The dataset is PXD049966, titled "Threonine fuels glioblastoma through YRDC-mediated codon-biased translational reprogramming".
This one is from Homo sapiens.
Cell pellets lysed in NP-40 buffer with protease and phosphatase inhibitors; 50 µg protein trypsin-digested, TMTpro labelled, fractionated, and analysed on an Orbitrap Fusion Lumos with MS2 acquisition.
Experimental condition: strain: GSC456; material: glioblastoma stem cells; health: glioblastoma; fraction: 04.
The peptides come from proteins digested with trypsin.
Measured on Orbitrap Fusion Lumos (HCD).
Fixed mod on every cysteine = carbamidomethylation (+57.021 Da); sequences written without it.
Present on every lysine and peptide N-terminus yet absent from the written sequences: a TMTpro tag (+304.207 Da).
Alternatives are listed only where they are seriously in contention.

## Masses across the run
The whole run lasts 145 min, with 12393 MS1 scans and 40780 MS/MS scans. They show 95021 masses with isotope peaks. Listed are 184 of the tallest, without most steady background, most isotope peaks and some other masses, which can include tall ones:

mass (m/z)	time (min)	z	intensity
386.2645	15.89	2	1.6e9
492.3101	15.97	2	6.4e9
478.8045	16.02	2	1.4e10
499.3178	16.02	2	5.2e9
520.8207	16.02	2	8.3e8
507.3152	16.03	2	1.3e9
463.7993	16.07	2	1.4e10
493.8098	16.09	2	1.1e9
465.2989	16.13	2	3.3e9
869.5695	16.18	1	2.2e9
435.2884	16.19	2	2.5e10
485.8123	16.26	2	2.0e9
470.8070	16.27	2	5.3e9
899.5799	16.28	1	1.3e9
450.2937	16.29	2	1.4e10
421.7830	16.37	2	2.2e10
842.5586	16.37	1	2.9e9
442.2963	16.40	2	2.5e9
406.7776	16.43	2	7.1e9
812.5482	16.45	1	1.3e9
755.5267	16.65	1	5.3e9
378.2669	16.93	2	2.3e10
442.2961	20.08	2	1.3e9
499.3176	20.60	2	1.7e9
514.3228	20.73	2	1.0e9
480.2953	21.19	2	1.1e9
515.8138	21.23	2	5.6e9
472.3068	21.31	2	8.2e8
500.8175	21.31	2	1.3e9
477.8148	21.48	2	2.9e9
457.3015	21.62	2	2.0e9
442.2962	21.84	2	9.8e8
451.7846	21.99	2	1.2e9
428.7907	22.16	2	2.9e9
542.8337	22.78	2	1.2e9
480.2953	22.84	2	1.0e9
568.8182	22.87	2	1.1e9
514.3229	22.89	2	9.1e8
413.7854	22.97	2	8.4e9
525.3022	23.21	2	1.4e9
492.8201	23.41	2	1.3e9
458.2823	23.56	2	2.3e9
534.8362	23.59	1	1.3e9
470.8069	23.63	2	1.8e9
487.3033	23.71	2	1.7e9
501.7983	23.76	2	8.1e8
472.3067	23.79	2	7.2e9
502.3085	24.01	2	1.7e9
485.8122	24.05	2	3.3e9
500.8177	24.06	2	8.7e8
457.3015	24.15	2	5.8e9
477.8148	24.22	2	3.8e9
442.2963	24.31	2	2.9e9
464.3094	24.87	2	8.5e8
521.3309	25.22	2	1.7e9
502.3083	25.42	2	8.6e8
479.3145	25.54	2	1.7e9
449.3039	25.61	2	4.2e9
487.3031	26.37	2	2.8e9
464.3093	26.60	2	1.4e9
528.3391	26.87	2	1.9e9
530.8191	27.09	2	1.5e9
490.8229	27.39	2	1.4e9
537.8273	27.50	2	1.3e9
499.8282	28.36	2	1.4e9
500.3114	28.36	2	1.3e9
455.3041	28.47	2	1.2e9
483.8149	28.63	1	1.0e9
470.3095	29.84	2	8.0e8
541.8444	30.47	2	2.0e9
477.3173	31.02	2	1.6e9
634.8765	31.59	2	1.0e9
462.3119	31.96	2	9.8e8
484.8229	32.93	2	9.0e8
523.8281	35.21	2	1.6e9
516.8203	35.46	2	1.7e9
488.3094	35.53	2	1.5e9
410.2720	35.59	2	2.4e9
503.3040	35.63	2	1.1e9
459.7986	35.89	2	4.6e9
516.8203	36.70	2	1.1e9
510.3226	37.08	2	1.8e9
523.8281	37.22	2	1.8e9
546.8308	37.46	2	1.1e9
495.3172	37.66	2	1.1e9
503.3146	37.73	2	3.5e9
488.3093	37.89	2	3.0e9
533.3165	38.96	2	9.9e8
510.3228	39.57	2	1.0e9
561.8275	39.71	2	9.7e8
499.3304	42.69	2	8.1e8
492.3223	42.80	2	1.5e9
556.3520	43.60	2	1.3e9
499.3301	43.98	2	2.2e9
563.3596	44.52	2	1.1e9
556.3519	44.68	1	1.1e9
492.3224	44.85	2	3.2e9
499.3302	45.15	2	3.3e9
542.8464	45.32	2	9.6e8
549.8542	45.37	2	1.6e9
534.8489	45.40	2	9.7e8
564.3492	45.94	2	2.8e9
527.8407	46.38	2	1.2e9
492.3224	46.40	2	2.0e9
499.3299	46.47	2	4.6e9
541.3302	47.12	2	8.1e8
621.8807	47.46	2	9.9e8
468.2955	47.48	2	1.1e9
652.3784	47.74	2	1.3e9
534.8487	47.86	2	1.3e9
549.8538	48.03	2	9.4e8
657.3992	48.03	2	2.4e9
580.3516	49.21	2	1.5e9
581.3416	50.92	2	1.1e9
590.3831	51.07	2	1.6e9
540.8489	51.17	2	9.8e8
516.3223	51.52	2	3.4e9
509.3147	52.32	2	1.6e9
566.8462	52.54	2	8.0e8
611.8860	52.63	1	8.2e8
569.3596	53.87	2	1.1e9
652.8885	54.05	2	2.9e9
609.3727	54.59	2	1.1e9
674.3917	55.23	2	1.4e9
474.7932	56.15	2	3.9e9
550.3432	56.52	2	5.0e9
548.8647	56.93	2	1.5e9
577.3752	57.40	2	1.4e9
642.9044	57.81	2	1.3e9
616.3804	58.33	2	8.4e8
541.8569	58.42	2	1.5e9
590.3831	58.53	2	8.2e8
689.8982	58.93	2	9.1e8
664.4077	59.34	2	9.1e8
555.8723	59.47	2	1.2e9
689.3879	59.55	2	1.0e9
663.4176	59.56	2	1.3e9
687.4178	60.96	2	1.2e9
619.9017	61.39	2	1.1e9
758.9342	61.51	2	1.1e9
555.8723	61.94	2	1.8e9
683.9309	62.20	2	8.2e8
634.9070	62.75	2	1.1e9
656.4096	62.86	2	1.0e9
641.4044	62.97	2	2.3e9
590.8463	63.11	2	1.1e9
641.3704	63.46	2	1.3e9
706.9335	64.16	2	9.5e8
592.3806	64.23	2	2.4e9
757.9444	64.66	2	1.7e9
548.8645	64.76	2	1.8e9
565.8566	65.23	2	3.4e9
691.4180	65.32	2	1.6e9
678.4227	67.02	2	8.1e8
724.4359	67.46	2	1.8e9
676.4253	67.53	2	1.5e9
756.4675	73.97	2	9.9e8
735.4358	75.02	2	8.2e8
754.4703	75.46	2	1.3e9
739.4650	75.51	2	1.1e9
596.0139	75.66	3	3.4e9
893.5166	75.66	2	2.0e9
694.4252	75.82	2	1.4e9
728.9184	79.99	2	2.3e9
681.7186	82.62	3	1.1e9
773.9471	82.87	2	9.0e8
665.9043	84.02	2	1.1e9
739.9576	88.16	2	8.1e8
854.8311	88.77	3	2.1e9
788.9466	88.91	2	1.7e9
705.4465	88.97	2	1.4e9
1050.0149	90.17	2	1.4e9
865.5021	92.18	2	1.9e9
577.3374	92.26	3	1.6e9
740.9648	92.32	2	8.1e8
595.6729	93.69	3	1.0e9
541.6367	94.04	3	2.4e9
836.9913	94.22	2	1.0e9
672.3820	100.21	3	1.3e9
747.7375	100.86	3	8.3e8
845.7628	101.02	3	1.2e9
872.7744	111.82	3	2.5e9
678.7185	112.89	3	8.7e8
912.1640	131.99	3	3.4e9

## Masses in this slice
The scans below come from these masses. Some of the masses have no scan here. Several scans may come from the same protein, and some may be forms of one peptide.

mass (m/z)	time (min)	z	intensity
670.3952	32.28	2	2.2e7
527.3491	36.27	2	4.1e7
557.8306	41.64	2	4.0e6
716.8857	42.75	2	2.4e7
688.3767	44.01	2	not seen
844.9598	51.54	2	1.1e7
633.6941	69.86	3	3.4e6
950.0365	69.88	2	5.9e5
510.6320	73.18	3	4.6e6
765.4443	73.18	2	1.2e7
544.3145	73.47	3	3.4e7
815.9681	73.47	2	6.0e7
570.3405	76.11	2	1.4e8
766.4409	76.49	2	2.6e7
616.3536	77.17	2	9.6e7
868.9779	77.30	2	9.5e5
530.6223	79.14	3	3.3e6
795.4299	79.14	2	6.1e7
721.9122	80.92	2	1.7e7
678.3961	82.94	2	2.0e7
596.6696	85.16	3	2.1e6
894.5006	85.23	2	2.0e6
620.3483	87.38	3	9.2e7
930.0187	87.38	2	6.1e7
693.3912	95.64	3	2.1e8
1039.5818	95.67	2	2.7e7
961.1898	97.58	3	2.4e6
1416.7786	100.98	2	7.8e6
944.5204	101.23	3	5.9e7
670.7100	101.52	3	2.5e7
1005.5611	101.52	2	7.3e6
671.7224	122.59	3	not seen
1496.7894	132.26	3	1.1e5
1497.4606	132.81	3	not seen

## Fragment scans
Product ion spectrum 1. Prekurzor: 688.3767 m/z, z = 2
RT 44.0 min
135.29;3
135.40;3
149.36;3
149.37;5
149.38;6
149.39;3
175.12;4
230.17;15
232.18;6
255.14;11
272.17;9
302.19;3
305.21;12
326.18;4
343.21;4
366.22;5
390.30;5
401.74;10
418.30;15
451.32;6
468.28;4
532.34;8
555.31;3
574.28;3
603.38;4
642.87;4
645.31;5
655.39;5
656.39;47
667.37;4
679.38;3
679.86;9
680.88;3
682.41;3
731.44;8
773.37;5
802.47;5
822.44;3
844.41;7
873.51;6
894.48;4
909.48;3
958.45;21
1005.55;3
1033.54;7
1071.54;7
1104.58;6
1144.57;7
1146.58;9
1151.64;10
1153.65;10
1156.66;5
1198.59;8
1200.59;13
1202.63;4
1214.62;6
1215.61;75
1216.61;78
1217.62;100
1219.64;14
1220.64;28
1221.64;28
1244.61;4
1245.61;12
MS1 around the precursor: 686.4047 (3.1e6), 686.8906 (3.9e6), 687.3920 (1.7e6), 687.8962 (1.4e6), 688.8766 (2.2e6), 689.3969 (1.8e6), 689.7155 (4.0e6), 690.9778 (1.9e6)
Proposed sequence: LNAQAACAPR
Assignment confidence: 99%
From: Nestin (NES, P48681)
Matched peaks: 175.12 [y1], 255.14 [y2-NH3], 272.17 [y2], 305.21 [cleaved tag], 326.18 [y3-NH3], 343.21 [y3], 390.30 [a1], 418.30 [b1], 532.34 [b2], 574.28 [y5], 603.38 [b3], 645.31 [y6], 679.38 [precursor-H2O²⁺], 679.86 [precursor-NH3²⁺], 731.44 [b4], 773.37 [y7], 802.47 [b5], 844.41 [y8], 873.51 [b6], 958.45 [y9], 1005.55 [a7], 1033.54 [b7], 1104.58 [b8]

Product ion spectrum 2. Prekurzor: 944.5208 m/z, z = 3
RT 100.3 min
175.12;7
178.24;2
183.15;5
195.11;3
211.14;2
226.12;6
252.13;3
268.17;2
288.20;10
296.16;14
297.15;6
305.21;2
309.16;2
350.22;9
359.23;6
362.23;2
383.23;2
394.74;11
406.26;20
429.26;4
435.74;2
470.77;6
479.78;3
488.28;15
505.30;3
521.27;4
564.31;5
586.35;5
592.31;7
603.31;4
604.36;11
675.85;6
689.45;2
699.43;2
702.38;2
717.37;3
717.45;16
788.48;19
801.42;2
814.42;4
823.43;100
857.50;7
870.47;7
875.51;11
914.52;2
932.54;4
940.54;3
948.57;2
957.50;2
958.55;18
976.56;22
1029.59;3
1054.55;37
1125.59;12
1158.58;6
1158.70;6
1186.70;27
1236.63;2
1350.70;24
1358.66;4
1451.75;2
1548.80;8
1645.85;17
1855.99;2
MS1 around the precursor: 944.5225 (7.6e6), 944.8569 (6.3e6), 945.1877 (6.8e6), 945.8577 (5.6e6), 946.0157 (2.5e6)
Proposed sequence: TPTLASTPIPPTPQAPSPAVDAEIR
Assignment confidence: 99%
From: Nestin (NES, P48681)
Matched peaks: 175.12 [y1], 183.15 [int. PI-CO], 195.11 [int. PP], 211.14 [int. PI], 226.12 [int. PQ], 268.17 [int. PAV], 288.20 [y2], 296.16 [int. PPT], 297.15 [int. PQA], 305.21 [cleaved tag], 383.23 [int. PTLA], 406.26 [b1], 435.74 [y8²⁺], 488.28 [y4], 521.27 [int. PPTPQ], 586.35 [b3-H2O], 592.31 [int. PPTPQA], 603.31 [y5], 604.36 [b3], 675.85 [y13²⁺], 689.45 [a4], 699.43 [b4-H2O], 702.38 [y6], 717.37 [y14-H2O²⁺], 717.45 [b4], 788.48 [b5], 814.42 [y16-H2O²⁺], 823.43 [y16²⁺], 857.50 [b6-H2O], 870.47 [y8], 875.51 [b6], 948.57 [a7], 957.50 [y9], 958.55 [b7-H2O], 976.56 [b7], 1054.55 [y10], 1125.59 [y11], 1158.70 [a9], 1186.70 [b9], 1236.63 [y12-NH3], 1350.70 [y13], 1451.75 [y14], 1548.80 [y15], 1645.85 [y16], 1855.99 [y18]

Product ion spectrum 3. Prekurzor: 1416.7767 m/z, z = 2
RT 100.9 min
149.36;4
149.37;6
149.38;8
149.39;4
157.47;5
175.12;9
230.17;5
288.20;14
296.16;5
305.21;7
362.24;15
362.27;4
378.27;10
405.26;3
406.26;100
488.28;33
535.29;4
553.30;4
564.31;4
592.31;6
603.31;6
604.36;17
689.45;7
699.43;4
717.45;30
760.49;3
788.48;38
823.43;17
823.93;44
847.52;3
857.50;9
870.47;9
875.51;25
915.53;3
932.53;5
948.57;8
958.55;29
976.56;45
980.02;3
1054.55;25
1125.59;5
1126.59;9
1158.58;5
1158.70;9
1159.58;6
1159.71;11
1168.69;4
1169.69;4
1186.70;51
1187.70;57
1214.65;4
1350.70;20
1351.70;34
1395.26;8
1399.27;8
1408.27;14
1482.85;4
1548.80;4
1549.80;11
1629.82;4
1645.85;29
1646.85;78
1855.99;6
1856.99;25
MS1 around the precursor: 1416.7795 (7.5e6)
Proposed sequence: TPTLASTPIPPTPQAPSPAVDAEIR picked at isotope +1
Assignment confidence: 99%
From: Nestin (NES, P48681)
Matched peaks: 175.12 [y1], 288.20 [y2], 296.16 [int. PPT], 305.21 [cleaved tag], 378.27 [a1], 406.26 [b1], 488.28 [y4], 592.31 [int. PPTPQA], 603.31 [y5], 604.36 [b3], 689.45 [a4], 699.43 [b4-H2O], 717.45 [b4], 760.49 [a5], 788.48 [b5], 823.43 [y16²⁺], 823.93 [y16²⁺ 13C], 847.52 [a6], 857.50 [b6-H2O], 870.47 [y8], 875.51 [b6], 948.57 [a7], 958.55 [b7-H2O], 976.56 [b7], 1054.55 [y10], 1125.59 [y11], 1126.59 [y11 13C], 1158.70 [a9], 1159.71 [a9 13C], 1168.69 [b9-H2O], 1169.69 [b9-H2O 13C], 1186.70 [b9], 1187.70 [b9 13C], 1350.70 [y13], 1351.70 [y13 13C], 1548.80 [y15], 1549.80 [y15 13C], 1645.85 [y16], 1646.85 [y16 13C], 1855.99 [y18], 1856.99 [y18 13C]

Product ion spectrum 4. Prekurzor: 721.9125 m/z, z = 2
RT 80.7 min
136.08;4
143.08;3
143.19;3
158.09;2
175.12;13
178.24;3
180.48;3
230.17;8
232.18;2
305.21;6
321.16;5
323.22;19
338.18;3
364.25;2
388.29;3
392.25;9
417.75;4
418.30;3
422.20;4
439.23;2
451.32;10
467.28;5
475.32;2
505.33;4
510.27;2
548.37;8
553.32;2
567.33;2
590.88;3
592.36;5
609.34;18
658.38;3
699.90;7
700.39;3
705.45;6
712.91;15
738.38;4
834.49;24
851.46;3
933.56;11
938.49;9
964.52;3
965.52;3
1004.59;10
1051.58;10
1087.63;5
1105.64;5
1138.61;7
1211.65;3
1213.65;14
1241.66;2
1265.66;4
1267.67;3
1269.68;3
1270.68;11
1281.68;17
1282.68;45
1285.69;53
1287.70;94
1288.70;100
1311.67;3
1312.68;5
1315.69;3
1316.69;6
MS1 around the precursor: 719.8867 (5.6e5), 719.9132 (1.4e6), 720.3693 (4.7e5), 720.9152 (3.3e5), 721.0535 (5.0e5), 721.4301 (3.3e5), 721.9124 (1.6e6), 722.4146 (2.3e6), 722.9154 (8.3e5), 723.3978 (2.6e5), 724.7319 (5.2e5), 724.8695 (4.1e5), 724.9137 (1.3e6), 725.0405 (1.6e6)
Proposed sequence: SLSLEVATYR
Assignment confidence: 99%
From: Nestin (NES, P48681)
Matched peaks: 136.08 [imm. Y], 158.09 [y1-NH3], 175.12 [y1], 305.21 [cleaved tag], 321.16 [y2-NH3], 338.18 [y2], 364.25 [a1], 392.25 [b1], 422.20 [y3-NH3], 439.23 [y3], 505.33 [b2], 510.27 [y4], 592.36 [b3], 609.34 [y5], 705.45 [b4], 712.91 [precursor-H2O²⁺], 738.38 [y6], 834.49 [b5], 851.46 [y7], 933.56 [b6], 938.49 [y8], 1004.59 [b7], 1051.58 [y9], 1087.63 [b8-H2O], 1105.64 [b8]

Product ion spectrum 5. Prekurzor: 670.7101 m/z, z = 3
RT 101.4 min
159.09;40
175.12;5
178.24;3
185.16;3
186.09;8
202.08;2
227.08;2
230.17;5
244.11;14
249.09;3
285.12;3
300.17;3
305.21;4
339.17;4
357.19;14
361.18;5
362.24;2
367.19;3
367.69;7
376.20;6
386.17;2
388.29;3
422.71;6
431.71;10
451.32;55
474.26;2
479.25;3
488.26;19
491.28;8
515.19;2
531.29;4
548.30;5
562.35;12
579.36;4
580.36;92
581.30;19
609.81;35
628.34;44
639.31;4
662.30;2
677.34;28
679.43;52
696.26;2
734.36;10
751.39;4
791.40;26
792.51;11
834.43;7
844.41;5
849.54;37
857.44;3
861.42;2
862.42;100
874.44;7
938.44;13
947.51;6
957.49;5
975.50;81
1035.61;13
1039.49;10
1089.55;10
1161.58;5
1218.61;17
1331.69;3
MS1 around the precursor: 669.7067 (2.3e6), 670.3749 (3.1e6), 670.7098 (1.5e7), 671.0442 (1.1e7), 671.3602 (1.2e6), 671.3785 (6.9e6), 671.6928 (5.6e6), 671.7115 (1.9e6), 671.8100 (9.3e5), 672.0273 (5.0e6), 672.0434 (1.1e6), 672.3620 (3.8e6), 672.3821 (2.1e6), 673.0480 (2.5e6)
Proposed sequence: GEGEGQIWGLVEK
Assignment confidence: 99%
From: Nestin (NES, P48681)
Matched peaks: 159.09 [imm. W], 186.09 [int. GQ], 244.11 [int. WG], 300.17 [int. IW], 305.21 [cleaved tag], 357.19 [int. IWG], 362.24 [b1], 451.32 [y1], 491.28 [b2], 548.30 [b3], 562.35 [y2-H2O], 580.36 [y2], 677.34 [b4], 679.43 [y3], 734.36 [b5], 792.51 [y4], 834.43 [a6], 844.41 [b6-H2O], 849.54 [y5], 862.42 [b6], 947.51 [a7], 957.49 [b7-H2O], 975.50 [b7], 1035.61 [y6], 1161.58 [b8], 1218.61 [b9], 1331.69 [b10]

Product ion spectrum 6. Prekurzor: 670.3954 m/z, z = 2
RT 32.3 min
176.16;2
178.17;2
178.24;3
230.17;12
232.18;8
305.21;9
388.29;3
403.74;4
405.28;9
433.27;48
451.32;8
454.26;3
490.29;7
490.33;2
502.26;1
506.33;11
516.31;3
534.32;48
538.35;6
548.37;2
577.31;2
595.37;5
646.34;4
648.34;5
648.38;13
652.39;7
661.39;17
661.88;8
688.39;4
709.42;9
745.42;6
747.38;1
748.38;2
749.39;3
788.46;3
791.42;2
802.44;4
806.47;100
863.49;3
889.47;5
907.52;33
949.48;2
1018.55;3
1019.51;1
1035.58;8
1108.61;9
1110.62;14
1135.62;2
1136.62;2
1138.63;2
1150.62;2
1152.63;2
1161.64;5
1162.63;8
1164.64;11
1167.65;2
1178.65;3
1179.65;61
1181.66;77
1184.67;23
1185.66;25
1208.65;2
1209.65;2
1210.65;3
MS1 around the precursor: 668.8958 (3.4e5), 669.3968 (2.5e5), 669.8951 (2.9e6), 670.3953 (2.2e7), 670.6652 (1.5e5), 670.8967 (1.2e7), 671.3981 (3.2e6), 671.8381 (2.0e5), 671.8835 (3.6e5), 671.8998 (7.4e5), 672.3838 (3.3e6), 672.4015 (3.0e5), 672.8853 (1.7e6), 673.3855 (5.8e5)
Proposed sequence: QTPGGGSK
Assignment confidence: 99%
From: Nestin (NES, P48681)
Matched peaks: 305.21 [cleaved tag], 403.74 [y6²⁺], 405.28 [a1], 433.27 [b1], 451.32 [y1], 454.26 [y7²⁺], 506.33 [a2], 516.31 [b2-H2O], 534.32 [b2], 538.35 [y2], 595.37 [y3], 652.39 [y4], 661.39 [precursor-H2O²⁺], 661.88 [precursor-NH3²⁺], 688.39 [b4], 709.42 [y5], 745.42 [b5], 788.46 [y6-H2O], 802.44 [b6], 806.47 [y6], 889.47 [b7], 907.52 [y7]

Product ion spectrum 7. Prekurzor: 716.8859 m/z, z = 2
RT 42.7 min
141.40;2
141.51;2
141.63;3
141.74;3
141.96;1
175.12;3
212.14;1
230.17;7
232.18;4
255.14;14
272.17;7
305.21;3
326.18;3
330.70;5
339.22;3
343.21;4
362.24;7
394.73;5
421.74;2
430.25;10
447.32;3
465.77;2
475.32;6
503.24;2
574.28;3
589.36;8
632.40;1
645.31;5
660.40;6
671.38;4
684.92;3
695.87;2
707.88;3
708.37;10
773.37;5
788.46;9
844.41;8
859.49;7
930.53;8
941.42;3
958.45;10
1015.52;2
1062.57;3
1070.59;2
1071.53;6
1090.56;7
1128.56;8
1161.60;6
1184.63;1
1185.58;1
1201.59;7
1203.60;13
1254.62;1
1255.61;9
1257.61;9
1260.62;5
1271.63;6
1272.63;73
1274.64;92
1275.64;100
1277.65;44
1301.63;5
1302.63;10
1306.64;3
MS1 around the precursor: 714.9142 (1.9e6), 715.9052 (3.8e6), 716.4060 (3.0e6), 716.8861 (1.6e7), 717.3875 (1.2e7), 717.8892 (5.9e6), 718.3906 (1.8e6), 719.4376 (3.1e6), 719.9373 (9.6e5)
Relative to scan 1, this peptide measures about 57.02 Da heavier. Shared peaks include scan 1's y1, y2, y3, y5, y6, y7, y8 and y9. Moved by the same mass: scan 1's b1 to 475.32 (b2 here), b2 to 589.36 (b3 here), b3 to 660.40 (b4 here), b4 to 788.46 (b5 here), b5 to 859.49 (b6 here).
Proposed sequence: GLNAQAACAPR
Assignment confidence: 99%
From: Nestin (NES, P48681)
Matched peaks: 175.12 [y1], 255.14 [y2-NH3], 272.17 [y2], 305.21 [cleaved tag], 326.18 [y3-NH3], 343.21 [y3], 362.24 [b1], 447.32 [a2], 475.32 [b2], 503.24 [y4], 574.28 [y5], 589.36 [b3], 632.40 [a4], 645.31 [y6], 660.40 [b4], 707.88 [precursor-H2O²⁺], 708.37 [precursor-NH3²⁺], 773.37 [y7], 788.46 [b5], 844.41 [y8], 859.49 [b6], 930.53 [b7], 941.42 [y9-NH3], 958.45 [y9], 1062.57 [a8], 1071.53 [y10], 1090.56 [b8], 1161.60 [b9]

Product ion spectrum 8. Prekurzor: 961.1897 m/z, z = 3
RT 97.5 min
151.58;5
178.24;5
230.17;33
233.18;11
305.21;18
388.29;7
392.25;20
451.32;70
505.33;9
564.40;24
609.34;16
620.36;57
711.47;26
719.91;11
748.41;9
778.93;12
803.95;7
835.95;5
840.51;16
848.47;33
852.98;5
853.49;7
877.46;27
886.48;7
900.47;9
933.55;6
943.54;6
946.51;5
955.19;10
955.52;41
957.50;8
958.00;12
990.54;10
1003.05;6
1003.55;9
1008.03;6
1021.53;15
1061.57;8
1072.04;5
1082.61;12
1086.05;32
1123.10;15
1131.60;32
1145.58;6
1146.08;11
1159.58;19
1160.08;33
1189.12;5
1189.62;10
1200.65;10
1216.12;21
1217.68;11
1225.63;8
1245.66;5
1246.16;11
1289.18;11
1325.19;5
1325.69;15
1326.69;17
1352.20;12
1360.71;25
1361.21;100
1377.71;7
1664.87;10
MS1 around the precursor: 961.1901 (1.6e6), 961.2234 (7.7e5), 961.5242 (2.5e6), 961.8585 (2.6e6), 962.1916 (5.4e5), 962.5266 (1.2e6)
Proposed sequence: SLDQEIARPLENENQEFLK
Assignment confidence: 99%
From: Nestin (NES, P48681)
Matched peaks: 305.21 [cleaved tag], 392.25 [b1], 451.32 [y1], 505.33 [b2], 564.40 [y2], 609.34 [b8²⁺], 620.36 [b3], 711.47 [y3], 748.41 [b4], 778.93 [b11²⁺], 835.95 [b12²⁺], 840.51 [y4], 877.46 [b5], 900.47 [b13²⁺], 946.51 [y13²⁺], 955.19 [precursor-H2O³⁺], 955.52 [precursor-NH3³⁺], 957.50 [b14²⁺], 958.00 [b14²⁺ 13C], 990.54 [b6], 1003.05 [y14²⁺], 1003.55 [y14²⁺ 13C], 1021.53 [b15²⁺], 1061.57 [b7], 1082.61 [y6], 1086.05 [b16²⁺], 1123.10 [y16-NH3²⁺], 1131.60 [y16²⁺], 1159.58 [b17²⁺], 1160.08 [b17²⁺ 13C], 1189.12 [y17²⁺], 1189.62 [y17²⁺ 13C], 1200.65 [b8-NH3], 1216.12 [b18²⁺], 1217.68 [b8], 1245.66 [y18²⁺], 1246.16 [y18²⁺ 13C], 1325.69 [y8], 1326.69 [y8 13C], 1664.87 [y11]

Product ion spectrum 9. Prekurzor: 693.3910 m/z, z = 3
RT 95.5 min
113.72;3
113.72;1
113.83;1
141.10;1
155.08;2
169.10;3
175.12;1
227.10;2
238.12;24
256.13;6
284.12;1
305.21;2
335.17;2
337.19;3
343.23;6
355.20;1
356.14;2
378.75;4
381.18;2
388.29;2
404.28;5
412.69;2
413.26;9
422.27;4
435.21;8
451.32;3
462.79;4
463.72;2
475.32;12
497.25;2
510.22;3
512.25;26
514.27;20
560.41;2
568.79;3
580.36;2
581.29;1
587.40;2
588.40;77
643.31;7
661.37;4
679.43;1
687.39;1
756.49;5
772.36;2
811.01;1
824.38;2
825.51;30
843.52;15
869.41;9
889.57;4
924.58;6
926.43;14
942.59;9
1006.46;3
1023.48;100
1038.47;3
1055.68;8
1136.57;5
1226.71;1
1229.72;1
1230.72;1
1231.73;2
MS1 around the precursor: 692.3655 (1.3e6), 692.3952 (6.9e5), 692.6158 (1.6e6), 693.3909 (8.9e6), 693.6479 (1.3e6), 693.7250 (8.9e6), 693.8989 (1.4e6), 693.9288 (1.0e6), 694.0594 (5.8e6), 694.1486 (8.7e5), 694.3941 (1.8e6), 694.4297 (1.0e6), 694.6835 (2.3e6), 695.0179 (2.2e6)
Proposed sequence: VAIPASVLPGPEEPGGQR
Assignment confidence: 99%
From: Nestin (NES, P48681)
Matched peaks: 141.10 [int. PA-CO], 155.08 [int. PG], 169.10 [int. PA], 175.12 [y1], 227.10 [int. PE], 238.12 [int. PAS-H2O], 256.13 [int. PAS], 284.12 [int. GPE], 305.21 [cleaved tag], 355.20 [int. PASV], 356.14 [int. PEE], 381.18 [int. PGPE], 404.28 [b1], 435.21 [y8²⁺], 463.72 [y9²⁺], 475.32 [b2], 497.25 [y5-NH3], 510.22 [int. PGPEE], 512.25 [y10²⁺], 514.27 [y5], 560.41 [a3], 568.79 [y11²⁺], 588.40 [b3], 643.31 [y6], 687.39 [precursor-H2O³⁺], 756.49 [b5], 772.36 [y7], 825.51 [b6-H2O], 843.52 [b6], 869.41 [y8], 924.58 [b7-H2O], 926.43 [y9], 942.59 [b7], 1006.46 [y10-NH3], 1023.48 [y10], 1055.68 [b8], 1136.57 [y11]

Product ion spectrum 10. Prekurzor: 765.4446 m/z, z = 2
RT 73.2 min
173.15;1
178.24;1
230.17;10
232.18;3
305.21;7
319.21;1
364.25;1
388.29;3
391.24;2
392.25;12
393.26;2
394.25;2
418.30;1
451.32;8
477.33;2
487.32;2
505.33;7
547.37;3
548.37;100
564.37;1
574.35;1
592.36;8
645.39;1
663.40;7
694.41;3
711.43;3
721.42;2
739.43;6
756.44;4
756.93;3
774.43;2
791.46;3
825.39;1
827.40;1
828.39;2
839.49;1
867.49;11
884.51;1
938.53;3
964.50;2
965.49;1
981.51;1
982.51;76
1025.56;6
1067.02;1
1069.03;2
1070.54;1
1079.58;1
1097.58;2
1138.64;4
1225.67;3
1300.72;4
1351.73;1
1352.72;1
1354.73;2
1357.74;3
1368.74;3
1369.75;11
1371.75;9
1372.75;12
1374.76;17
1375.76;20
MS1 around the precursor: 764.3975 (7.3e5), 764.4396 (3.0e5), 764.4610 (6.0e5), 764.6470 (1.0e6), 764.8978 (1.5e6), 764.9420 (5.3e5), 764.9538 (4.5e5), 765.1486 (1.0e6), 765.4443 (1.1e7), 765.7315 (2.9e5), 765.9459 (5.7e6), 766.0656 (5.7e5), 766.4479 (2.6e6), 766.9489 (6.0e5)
Proposed sequence: SLSFQDPK
Assignment confidence: 99%
From: Nestin (NES, P48681)
Matched peaks: 305.21 [cleaved tag], 364.25 [a1], 392.25 [b1], 451.32 [y1], 477.33 [a2], 487.32 [b2-H2O], 505.33 [b2], 548.37 [y2], 564.37 [a3], 574.35 [b3-H2O], 592.36 [b3], 645.39 [y3-H2O], 663.40 [y3], 711.43 [a4], 721.42 [b4-H2O], 739.43 [b4], 756.44 [precursor-H2O²⁺], 756.93 [precursor-NH3²⁺], 774.43 [y4-NH3], 791.46 [y4], 839.49 [a5], 867.49 [b5], 938.53 [y5], 964.50 [b6-H2O], 965.49 [b6-NH3], 982.51 [b6], 1025.56 [y6], 1079.58 [b7], 1138.64 [y7]

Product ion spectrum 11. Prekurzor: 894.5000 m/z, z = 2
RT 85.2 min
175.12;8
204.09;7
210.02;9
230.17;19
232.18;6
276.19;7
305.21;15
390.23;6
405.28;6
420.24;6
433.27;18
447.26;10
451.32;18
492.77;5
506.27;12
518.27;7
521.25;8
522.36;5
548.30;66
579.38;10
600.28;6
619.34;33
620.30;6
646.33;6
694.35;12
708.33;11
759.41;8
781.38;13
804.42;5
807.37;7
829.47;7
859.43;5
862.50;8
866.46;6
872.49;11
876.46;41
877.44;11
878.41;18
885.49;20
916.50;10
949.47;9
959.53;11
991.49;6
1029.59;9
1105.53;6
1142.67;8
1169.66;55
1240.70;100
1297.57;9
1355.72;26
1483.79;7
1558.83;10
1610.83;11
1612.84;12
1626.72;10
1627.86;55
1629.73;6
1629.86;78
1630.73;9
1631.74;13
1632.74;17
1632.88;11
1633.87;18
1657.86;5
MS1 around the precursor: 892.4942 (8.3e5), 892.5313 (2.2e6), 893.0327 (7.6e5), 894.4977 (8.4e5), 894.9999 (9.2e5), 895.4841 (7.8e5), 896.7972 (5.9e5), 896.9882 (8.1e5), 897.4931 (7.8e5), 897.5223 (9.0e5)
Proposed sequence: QDAPLSLLQTQGGR
Assignment confidence: 99%
From: Nestin (NES, P48681)
Matched peaks: 175.12 [y1], 305.21 [cleaved tag], 405.28 [a1], 433.27 [b1], 518.27 [y5], 548.30 [b2], 619.34 [b3], 646.33 [y6], 759.41 [y7], 829.47 [b5], 872.49 [y8], 885.49 [precursor-H2O²⁺], 916.50 [b6], 959.53 [y9], 1029.59 [b7], 1142.67 [b8], 1169.66 [y11], 1240.70 [y12], 1355.72 [y13]

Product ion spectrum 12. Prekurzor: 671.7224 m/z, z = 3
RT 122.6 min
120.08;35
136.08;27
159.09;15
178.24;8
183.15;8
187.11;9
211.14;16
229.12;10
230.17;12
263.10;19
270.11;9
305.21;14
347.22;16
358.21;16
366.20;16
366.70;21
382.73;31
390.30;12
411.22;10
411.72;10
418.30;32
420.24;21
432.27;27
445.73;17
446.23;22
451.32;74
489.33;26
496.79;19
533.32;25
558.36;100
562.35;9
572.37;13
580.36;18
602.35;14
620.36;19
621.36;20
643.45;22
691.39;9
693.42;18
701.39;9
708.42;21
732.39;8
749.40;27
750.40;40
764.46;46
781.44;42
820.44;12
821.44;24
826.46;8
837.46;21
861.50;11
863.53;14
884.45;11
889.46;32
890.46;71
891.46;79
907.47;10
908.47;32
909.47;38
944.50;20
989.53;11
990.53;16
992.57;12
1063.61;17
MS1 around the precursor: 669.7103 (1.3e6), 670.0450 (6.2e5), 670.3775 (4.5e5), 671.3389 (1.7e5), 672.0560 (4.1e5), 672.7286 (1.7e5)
Proposed sequence: FQLAVEALEQEK
Assignment confidence: 99%
From: Nestin (NES, P48681)
Matched peaks: 120.08 [imm. F], 305.21 [cleaved tag], 451.32 [y1], 562.35 [y2-H2O], 580.36 [y2], 691.39 [y3-NH3], 693.42 [b3], 708.42 [y3], 764.46 [b4], 781.44 [y11²⁺], 820.44 [y4-NH3], 837.46 [y4], 863.53 [b5], 992.57 [b6], 1063.61 [b7]

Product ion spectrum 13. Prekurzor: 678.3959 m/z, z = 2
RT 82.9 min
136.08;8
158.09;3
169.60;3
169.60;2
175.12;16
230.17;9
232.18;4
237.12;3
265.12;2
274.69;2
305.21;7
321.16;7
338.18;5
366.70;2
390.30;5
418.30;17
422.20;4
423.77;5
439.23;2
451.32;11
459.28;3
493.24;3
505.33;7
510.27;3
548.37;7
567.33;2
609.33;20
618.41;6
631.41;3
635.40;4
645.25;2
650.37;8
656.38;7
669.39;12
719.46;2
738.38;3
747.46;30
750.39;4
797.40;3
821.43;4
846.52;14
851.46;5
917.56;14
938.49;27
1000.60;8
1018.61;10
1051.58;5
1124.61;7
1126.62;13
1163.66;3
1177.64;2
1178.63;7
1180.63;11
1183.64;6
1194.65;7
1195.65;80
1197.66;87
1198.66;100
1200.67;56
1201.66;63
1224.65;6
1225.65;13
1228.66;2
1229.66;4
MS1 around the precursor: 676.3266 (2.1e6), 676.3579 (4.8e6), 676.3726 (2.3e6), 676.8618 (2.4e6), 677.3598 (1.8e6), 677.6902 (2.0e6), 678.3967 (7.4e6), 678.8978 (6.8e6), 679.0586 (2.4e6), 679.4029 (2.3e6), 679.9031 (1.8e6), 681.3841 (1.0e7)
Against scan 4, this peptide measures about 87.03 Da lighter. The peaks in common include that scan's y1, y2, y3, y4, y5, y6, y7 and y8. Shifted by that mass: scan 4's b2 to 418.30 (b1 here), b3 to 505.33 (b2 here), b4 to 618.41 (b3 here), b5 to 747.46 (b4 here), b6 to 846.52 (b5 here).
Proposed sequence: LSLEVATYR
Assignment confidence: 99%
From: Nestin (NES, P48681) (or a close relative)
Matched peaks: 136.08 [imm. Y], 158.09 [y1-NH3], 175.12 [y1], 305.21 [cleaved tag], 321.16 [y2-NH3], 338.18 [y2], 390.30 [a1], 418.30 [b1], 422.20 [y3-NH3], 439.23 [y3], 493.24 [y4-NH3], 505.33 [b2], 510.27 [y4], 609.33 [y5], 618.41 [b3], 669.39 [precursor-H2O²⁺], 719.46 [a4], 738.38 [y6], 747.46 [b4], 846.52 [b5], 851.46 [y7], 917.56 [b6], 938.49 [y8], 1000.60 [b7-H2O], 1018.61 [b7], 1163.66 [b8-H2O]

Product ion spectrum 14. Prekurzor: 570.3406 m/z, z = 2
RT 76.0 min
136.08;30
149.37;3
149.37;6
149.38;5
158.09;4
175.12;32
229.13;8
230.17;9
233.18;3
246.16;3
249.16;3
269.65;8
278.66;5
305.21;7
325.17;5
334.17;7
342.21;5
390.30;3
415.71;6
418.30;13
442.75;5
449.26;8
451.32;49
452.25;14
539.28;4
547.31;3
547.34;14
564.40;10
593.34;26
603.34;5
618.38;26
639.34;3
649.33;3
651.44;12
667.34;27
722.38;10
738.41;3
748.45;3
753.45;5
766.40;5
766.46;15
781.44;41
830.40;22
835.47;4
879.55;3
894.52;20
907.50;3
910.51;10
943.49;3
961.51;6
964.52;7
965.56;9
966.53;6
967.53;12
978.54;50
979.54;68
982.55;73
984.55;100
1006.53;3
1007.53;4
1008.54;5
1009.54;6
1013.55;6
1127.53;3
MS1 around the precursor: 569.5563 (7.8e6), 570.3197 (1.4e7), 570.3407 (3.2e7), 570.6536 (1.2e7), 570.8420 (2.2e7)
Proposed sequence: LEAYLAR
Assignment confidence: 99%
From: Nestin (NES, P48681)
Matched peaks: 136.08 [imm. Y], 158.09 [y1-NH3], 175.12 [y1], 229.13 [y2-NH3], 246.16 [y2], 305.21 [cleaved tag], 342.21 [y3-NH3], 390.30 [a1], 418.30 [b1], 547.34 [b2], 593.34 [y5], 618.38 [b3], 722.38 [y6], 753.45 [a4], 781.44 [b4], 894.52 [b5], 965.56 [b6]

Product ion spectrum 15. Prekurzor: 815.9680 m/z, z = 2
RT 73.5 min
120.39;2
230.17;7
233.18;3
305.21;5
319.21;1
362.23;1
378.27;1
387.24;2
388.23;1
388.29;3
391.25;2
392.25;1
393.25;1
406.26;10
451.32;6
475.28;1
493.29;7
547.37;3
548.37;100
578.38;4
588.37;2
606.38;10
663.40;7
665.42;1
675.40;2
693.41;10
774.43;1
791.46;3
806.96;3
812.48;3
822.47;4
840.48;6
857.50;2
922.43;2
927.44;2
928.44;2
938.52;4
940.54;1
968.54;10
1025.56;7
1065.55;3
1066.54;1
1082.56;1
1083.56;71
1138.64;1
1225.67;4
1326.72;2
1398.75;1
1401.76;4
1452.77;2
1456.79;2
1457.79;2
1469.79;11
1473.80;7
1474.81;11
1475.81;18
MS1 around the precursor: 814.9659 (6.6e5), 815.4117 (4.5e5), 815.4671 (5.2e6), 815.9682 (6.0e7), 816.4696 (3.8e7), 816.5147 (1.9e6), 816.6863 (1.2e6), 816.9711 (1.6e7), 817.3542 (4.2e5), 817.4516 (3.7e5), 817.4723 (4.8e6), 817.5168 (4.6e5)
Relative to scan 10, the neutral mass is about 101.05 Da heavier. The peaks in common include that scan's y1, y2, y3, y4, y5, y6 and y7. Moved by the same mass: that scan's b1 to 493.29 (b2 here), b2 to 606.38 (b3 here), b3 to 693.41 (b4 here), b4 to 840.48 (b5 here), b5 to 968.54 (b6 here).
Proposed sequence: TSLSFQDPK
Assignment confidence: 99%
From: Nestin (NES, P48681)
Matched peaks: 305.21 [cleaved tag], 378.27 [a1], 406.26 [b1], 451.32 [y1], 475.28 [b2-H2O], 493.29 [b2], 548.37 [y2], 578.38 [a3], 588.37 [b3-H2O], 606.38 [b3], 663.40 [y3], 665.42 [a4], 675.40 [b4-H2O], 693.41 [b4], 774.43 [y4-NH3], 791.46 [y4], 806.96 [precursor-H2O²⁺], 812.48 [a5], 822.47 [b5-H2O], 840.48 [b5], 938.52 [y5], 940.54 [a6], 968.54 [b6], 1025.56 [y6], 1065.55 [b7-H2O], 1066.54 [b7-NH3], 1083.56 [b7], 1138.64 [y7], 1225.67 [y8]

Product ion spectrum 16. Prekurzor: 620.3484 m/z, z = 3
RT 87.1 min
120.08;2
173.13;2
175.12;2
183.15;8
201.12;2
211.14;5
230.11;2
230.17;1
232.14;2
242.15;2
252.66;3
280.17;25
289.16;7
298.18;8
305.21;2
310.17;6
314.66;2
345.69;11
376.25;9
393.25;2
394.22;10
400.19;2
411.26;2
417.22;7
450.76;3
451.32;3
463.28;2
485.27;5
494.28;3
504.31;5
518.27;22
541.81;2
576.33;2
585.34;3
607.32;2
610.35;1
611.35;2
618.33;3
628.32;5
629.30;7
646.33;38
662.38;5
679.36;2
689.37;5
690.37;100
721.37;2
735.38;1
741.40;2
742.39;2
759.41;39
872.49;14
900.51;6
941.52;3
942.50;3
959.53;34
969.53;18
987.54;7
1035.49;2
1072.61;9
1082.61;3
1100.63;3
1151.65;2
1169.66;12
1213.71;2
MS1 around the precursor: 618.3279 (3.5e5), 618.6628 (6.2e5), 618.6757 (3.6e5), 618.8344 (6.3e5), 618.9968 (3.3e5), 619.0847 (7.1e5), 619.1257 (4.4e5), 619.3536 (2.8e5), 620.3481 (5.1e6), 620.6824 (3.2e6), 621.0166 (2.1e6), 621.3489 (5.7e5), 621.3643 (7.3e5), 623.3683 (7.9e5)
Compared with scan 11, the neutral mass is about 71.04 Da heavier. Shared peaks include that scan's y1, y5, y6, y7, y8, y9 and y11. Moved by the same mass: that scan's b1 to 504.31 (b2 here), b3 to 690.37 (b4 here), b5 to 900.51 (b6 here), b6 to 987.54 (b7 here), b7 to 1100.63 (b8 here).
Proposed sequence: AQDAPLSLLQTQGGR
Assignment confidence: 99%
From: Nestin (NES, P48681)
Matched peaks: 173.13 [int. LS-CO], 175.12 [y1], 183.15 [int. PL-CO], 201.12 [int. LS], 211.14 [int. PL], 230.11 [int. QT], 232.14 [y2], 242.15 [int. LQ], 280.17 [int. PLS-H2O], 289.16 [y3], 298.18 [int. PLS], 305.21 [cleaved tag], 314.66 [y6-H2O²⁺], 376.25 [b1], 400.19 [y4-NH3], 411.26 [int. PLSL], 417.22 [y4], 504.31 [b2], 518.27 [y5], 576.33 [y11-H2O²⁺], 585.34 [y11²⁺], 628.32 [y6-H2O], 629.30 [y6-NH3], 646.33 [y6], 662.38 [a4], 690.37 [b4], 741.40 [y7-H2O], 759.41 [y7], 872.49 [y8], 900.51 [b6], 941.52 [y9-H2O], 942.50 [y9-NH3], 959.53 [y9], 969.53 [b7-H2O], 987.54 [b7], 1072.61 [y10], 1082.61 [b8-H2O], 1100.63 [b8], 1151.65 [y11-H2O], 1169.66 [y11], 1213.71 [b9]

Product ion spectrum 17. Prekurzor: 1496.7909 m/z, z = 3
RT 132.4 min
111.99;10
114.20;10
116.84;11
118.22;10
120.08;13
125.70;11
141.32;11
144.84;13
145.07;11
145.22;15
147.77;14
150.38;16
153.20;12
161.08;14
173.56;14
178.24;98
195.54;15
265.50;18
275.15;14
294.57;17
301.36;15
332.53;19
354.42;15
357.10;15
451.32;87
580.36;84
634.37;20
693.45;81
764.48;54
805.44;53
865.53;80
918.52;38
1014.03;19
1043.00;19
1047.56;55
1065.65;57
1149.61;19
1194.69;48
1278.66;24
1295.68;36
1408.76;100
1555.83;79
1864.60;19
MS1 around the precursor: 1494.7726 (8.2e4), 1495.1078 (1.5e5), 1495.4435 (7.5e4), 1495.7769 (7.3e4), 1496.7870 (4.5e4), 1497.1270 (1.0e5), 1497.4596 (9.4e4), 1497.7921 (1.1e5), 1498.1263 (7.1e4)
Proposed sequence: SLEGNLETFLFPGTENQELVSSLQENLESLTALEK
Assignment confidence: 90%
From: Nestin (NES, P48681)
Matched peaks: 120.08 [imm. F], 451.32 [y1], 580.36 [y2], 634.37 [b3], 693.45 [y3], 764.48 [y4], 805.44 [b5], 865.53 [y5], 918.52 [b6], 1047.56 [b7], 1065.65 [y7], 1194.69 [y8], 1278.66 [b9-NH3], 1295.68 [b9], 1408.76 [b10], 1555.83 [b11]

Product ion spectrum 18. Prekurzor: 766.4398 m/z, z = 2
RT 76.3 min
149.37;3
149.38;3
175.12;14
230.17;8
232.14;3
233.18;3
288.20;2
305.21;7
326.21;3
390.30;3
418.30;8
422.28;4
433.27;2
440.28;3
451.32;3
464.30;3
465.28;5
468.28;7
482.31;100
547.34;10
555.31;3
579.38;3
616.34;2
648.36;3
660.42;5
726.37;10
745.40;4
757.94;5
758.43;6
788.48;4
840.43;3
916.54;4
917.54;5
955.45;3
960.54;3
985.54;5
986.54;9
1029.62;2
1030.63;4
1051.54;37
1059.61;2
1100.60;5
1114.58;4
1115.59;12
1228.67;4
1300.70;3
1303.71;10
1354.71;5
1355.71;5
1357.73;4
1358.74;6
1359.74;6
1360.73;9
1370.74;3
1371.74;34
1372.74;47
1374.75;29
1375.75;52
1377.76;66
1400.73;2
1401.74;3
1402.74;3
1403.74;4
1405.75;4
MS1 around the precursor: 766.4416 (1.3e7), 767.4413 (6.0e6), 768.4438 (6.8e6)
Proposed sequence: LELQQLQAER
Assignment confidence: 90%
From: Nestin (NES, P48681)
Matched peaks: 175.12 [y1], 305.21 [cleaved tag], 390.30 [a1], 418.30 [b1], 547.34 [b2], 616.34 [y5], 660.42 [b3], 788.48 [b4], 916.54 [b5], 985.54 [y8], 1029.62 [b6], 1114.58 [y9]

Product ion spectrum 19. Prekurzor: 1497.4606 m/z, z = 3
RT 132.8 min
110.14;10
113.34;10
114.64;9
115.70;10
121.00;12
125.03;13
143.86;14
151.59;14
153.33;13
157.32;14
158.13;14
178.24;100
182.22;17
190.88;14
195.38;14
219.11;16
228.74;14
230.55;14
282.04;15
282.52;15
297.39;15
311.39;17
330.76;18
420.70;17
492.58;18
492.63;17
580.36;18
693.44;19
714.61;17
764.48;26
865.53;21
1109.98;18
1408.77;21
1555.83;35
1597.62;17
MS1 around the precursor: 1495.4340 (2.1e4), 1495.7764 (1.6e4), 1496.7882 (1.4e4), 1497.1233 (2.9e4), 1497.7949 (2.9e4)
Proposed sequence: SLEGNLETFLFPGTENQELVSSLQENLESLTALEK picked at isotope +2
Assignment confidence: 60%
From: Nestin (NES, P48681), if the peptide is right
Matched peaks: 580.36 [y2], 693.44 [y3], 764.48 [y4], 865.53 [y5], 1408.77 [b10], 1555.83 [b11]

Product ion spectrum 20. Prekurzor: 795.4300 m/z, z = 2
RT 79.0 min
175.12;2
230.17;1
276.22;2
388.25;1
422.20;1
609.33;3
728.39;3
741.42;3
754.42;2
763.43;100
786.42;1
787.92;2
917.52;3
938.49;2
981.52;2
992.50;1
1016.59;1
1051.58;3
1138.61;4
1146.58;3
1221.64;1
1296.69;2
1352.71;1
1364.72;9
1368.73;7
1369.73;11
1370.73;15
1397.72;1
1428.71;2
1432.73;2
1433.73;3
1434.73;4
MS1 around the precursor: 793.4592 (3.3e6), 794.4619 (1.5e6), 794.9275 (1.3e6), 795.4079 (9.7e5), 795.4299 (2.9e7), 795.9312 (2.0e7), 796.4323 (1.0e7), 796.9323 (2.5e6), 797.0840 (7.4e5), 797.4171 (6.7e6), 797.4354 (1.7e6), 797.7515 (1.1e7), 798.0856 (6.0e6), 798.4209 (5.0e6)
Relative to scan 4, this peptide measures about 147.03 Da heavier. Recurring here: that scan's y1, y5, y8 and y9. Moved by the same mass: scan 4's b5 to 981.52 (b6 here).
Proposed sequence: M(+15.99)SLSLEVATYR
Assignment confidence: 90%
From: Nestin (NES, P48681)
Matched peaks: 175.12 [y1], 422.20 [y3-NH3], 609.33 [y5], 763.43 [precursor-CH4SO²⁺], 786.42 [precursor-H2O²⁺], 917.52 [b6-CH4SO], 938.49 [y8], 981.52 [b6], 1016.59 [b7-CH4SO], 1051.58 [y9], 1138.61 [y10], 1397.72 [b10-H2O]

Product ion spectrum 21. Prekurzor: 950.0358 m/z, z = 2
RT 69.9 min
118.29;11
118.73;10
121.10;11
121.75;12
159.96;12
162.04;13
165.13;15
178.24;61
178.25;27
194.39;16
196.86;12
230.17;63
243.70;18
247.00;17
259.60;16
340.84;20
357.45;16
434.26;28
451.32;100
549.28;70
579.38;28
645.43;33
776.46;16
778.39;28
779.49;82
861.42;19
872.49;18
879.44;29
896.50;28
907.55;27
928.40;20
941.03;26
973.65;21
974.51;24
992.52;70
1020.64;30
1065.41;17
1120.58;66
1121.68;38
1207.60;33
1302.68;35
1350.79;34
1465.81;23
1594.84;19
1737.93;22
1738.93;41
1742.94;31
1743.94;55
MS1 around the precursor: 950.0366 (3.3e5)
Proposed sequence: EDTQTLQSLQK
Assignment confidence: 99%
From: Nestin (NES, P48681)
Matched peaks: 434.26 [b1], 451.32 [y1], 549.28 [b2], 579.38 [y2], 778.39 [b4], 779.49 [y4], 861.42 [b5-H2O], 879.44 [b5], 907.55 [y5], 941.03 [precursor-H2O²⁺], 974.51 [b6-H2O], 992.52 [b6], 1020.64 [y6], 1120.58 [b7], 1121.68 [y7], 1207.60 [b8], 1302.68 [b9-H2O], 1350.79 [y9], 1465.81 [y10]

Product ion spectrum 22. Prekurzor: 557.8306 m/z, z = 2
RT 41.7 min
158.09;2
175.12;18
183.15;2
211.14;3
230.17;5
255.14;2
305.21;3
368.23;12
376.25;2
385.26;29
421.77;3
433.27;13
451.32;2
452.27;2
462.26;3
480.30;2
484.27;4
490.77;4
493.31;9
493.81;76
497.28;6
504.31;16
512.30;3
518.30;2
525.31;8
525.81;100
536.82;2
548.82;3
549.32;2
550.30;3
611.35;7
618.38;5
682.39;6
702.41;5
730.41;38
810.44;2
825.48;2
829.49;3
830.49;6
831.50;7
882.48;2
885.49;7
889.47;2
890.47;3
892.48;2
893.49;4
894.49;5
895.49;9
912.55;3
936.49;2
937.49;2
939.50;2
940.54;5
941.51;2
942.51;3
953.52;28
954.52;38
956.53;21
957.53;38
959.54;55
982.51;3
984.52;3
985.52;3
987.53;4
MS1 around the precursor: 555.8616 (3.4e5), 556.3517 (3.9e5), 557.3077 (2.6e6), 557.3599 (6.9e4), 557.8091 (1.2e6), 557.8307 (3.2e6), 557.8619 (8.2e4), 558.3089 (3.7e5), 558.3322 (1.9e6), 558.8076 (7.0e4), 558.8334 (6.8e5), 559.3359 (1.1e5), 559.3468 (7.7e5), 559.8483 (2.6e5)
Proposed sequence: QAPEPLR
Assignment confidence: 70%
From: Nestin (NES, P48681), if the peptide is right
Matched peaks: 158.09 [y1-NH3], 175.12 [y1], 305.21 [cleaved tag], 368.23 [y3-NH3], 385.26 [y3], 433.27 [b1], 504.31 [b2], 548.82 [precursor-H2O²⁺], 549.32 [precursor-NH3²⁺], 611.35 [y5], 682.39 [y6], 702.41 [a4], 730.41 [b4], 912.55 [a6], 940.54 [b6]

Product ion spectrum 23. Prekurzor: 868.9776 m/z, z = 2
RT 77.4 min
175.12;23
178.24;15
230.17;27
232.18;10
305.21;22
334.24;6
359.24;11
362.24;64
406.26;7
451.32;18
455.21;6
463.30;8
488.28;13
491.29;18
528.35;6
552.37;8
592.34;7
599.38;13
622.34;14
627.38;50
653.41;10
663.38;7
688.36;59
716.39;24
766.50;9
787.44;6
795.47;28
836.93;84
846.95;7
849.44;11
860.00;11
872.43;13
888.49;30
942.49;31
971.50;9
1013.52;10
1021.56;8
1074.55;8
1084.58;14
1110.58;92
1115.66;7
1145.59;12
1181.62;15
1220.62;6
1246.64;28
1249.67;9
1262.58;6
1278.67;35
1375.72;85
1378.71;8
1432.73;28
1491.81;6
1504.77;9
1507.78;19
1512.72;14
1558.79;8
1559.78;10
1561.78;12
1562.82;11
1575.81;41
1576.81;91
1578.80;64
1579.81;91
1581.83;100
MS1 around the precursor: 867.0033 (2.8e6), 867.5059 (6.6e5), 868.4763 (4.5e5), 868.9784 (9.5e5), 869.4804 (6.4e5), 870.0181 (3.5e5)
Proposed sequence: GPPAPAPEVEELAR
Assignment confidence: 99%
From: Nestin (NES, P48681)
Matched peaks: 175.12 [y1], 305.21 [cleaved tag], 334.24 [a1], 359.24 [y3], 362.24 [b1], 455.21 [int. PEVE], 488.28 [y4], 528.35 [a3], 599.38 [a4], 627.38 [b4], 688.36 [y13²⁺], 716.39 [y6], 795.47 [b6], 942.49 [y8], 1013.52 [y9], 1021.56 [b8], 1110.58 [y10], 1181.62 [y11], 1249.67 [b10], 1278.67 [y12], 1375.72 [y13], 1378.71 [b11], 1491.81 [b12]

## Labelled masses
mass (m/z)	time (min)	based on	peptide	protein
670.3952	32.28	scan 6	QTPGGGSK	NES
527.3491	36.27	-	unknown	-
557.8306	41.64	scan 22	QAPEPLR (uncertain)	NES, if the peptide is right
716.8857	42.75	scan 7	GLNAQAACAPR	NES
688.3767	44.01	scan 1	LNAQAACAPR	NES
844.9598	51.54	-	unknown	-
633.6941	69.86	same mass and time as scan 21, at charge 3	EDTQTLQSLQK	NES
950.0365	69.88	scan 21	EDTQTLQSLQK	NES
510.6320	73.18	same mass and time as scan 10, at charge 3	SLSFQDPK	NES
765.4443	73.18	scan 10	SLSFQDPK	NES
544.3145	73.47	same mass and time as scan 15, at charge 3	TSLSFQDPK	NES
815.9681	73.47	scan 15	TSLSFQDPK	NES
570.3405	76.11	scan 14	LEAYLAR	NES
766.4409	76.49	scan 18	LELQQLQAER	NES
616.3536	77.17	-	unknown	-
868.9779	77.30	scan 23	GPPAPAPEVEELAR	NES
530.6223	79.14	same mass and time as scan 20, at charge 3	M(+15.99)SLSLEVATYR	NES
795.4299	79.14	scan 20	M(+15.99)SLSLEVATYR	NES
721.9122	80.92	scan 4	SLSLEVATYR	NES
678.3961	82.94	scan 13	LSLEVATYR	NES (or a close relative)
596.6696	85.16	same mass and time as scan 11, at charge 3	QDAPLSLLQTQGGR	NES
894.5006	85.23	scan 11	QDAPLSLLQTQGGR	NES
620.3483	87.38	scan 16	AQDAPLSLLQTQGGR	NES
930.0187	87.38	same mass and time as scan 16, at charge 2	AQDAPLSLLQTQGGR	NES
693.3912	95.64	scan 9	VAIPASVLPGPEEPGGQR	NES
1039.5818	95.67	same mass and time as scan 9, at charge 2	VAIPASVLPGPEEPGGQR	NES
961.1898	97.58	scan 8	SLDQEIARPLENENQEFLK	NES
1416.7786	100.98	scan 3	TPTLASTPIPPTPQAPSPAVDAEIR picked at isotope +1	NES
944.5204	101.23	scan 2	TPTLASTPIPPTPQAPSPAVDAEIR	NES
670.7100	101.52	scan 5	GEGEGQIWGLVEK	NES
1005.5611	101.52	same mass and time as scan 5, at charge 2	GEGEGQIWGLVEK	NES
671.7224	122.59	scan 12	FQLAVEALEQEK	NES
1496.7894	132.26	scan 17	SLEGNLETFLFPGTENQELVSSLQENLESLTALEK	NES
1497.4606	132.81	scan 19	SLEGNLETFLFPGTENQELVSSLQENLESLTALEK picked at isotope +2 (uncertain)	NES, if the peptide is right

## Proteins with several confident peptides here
- Scans 1, 2, 3, 4, 5, 6, 7, 8, 9, 10, 11, 12, 13, 14, 15, 16, 17, 18, 20, 21 and 23: 20 peptides of Nestin (NES, P48681). These scans cover residues 19-25, 150-160, 167-180, 223-232, 260-271, 293-303, 314-330, 382-421, 434-451, 495-507, 620-630, 638-672 and 790-808 of its 1621 residues. 1 of the peptides could also come from a close relative. Scans 19 and 22 may belong here too.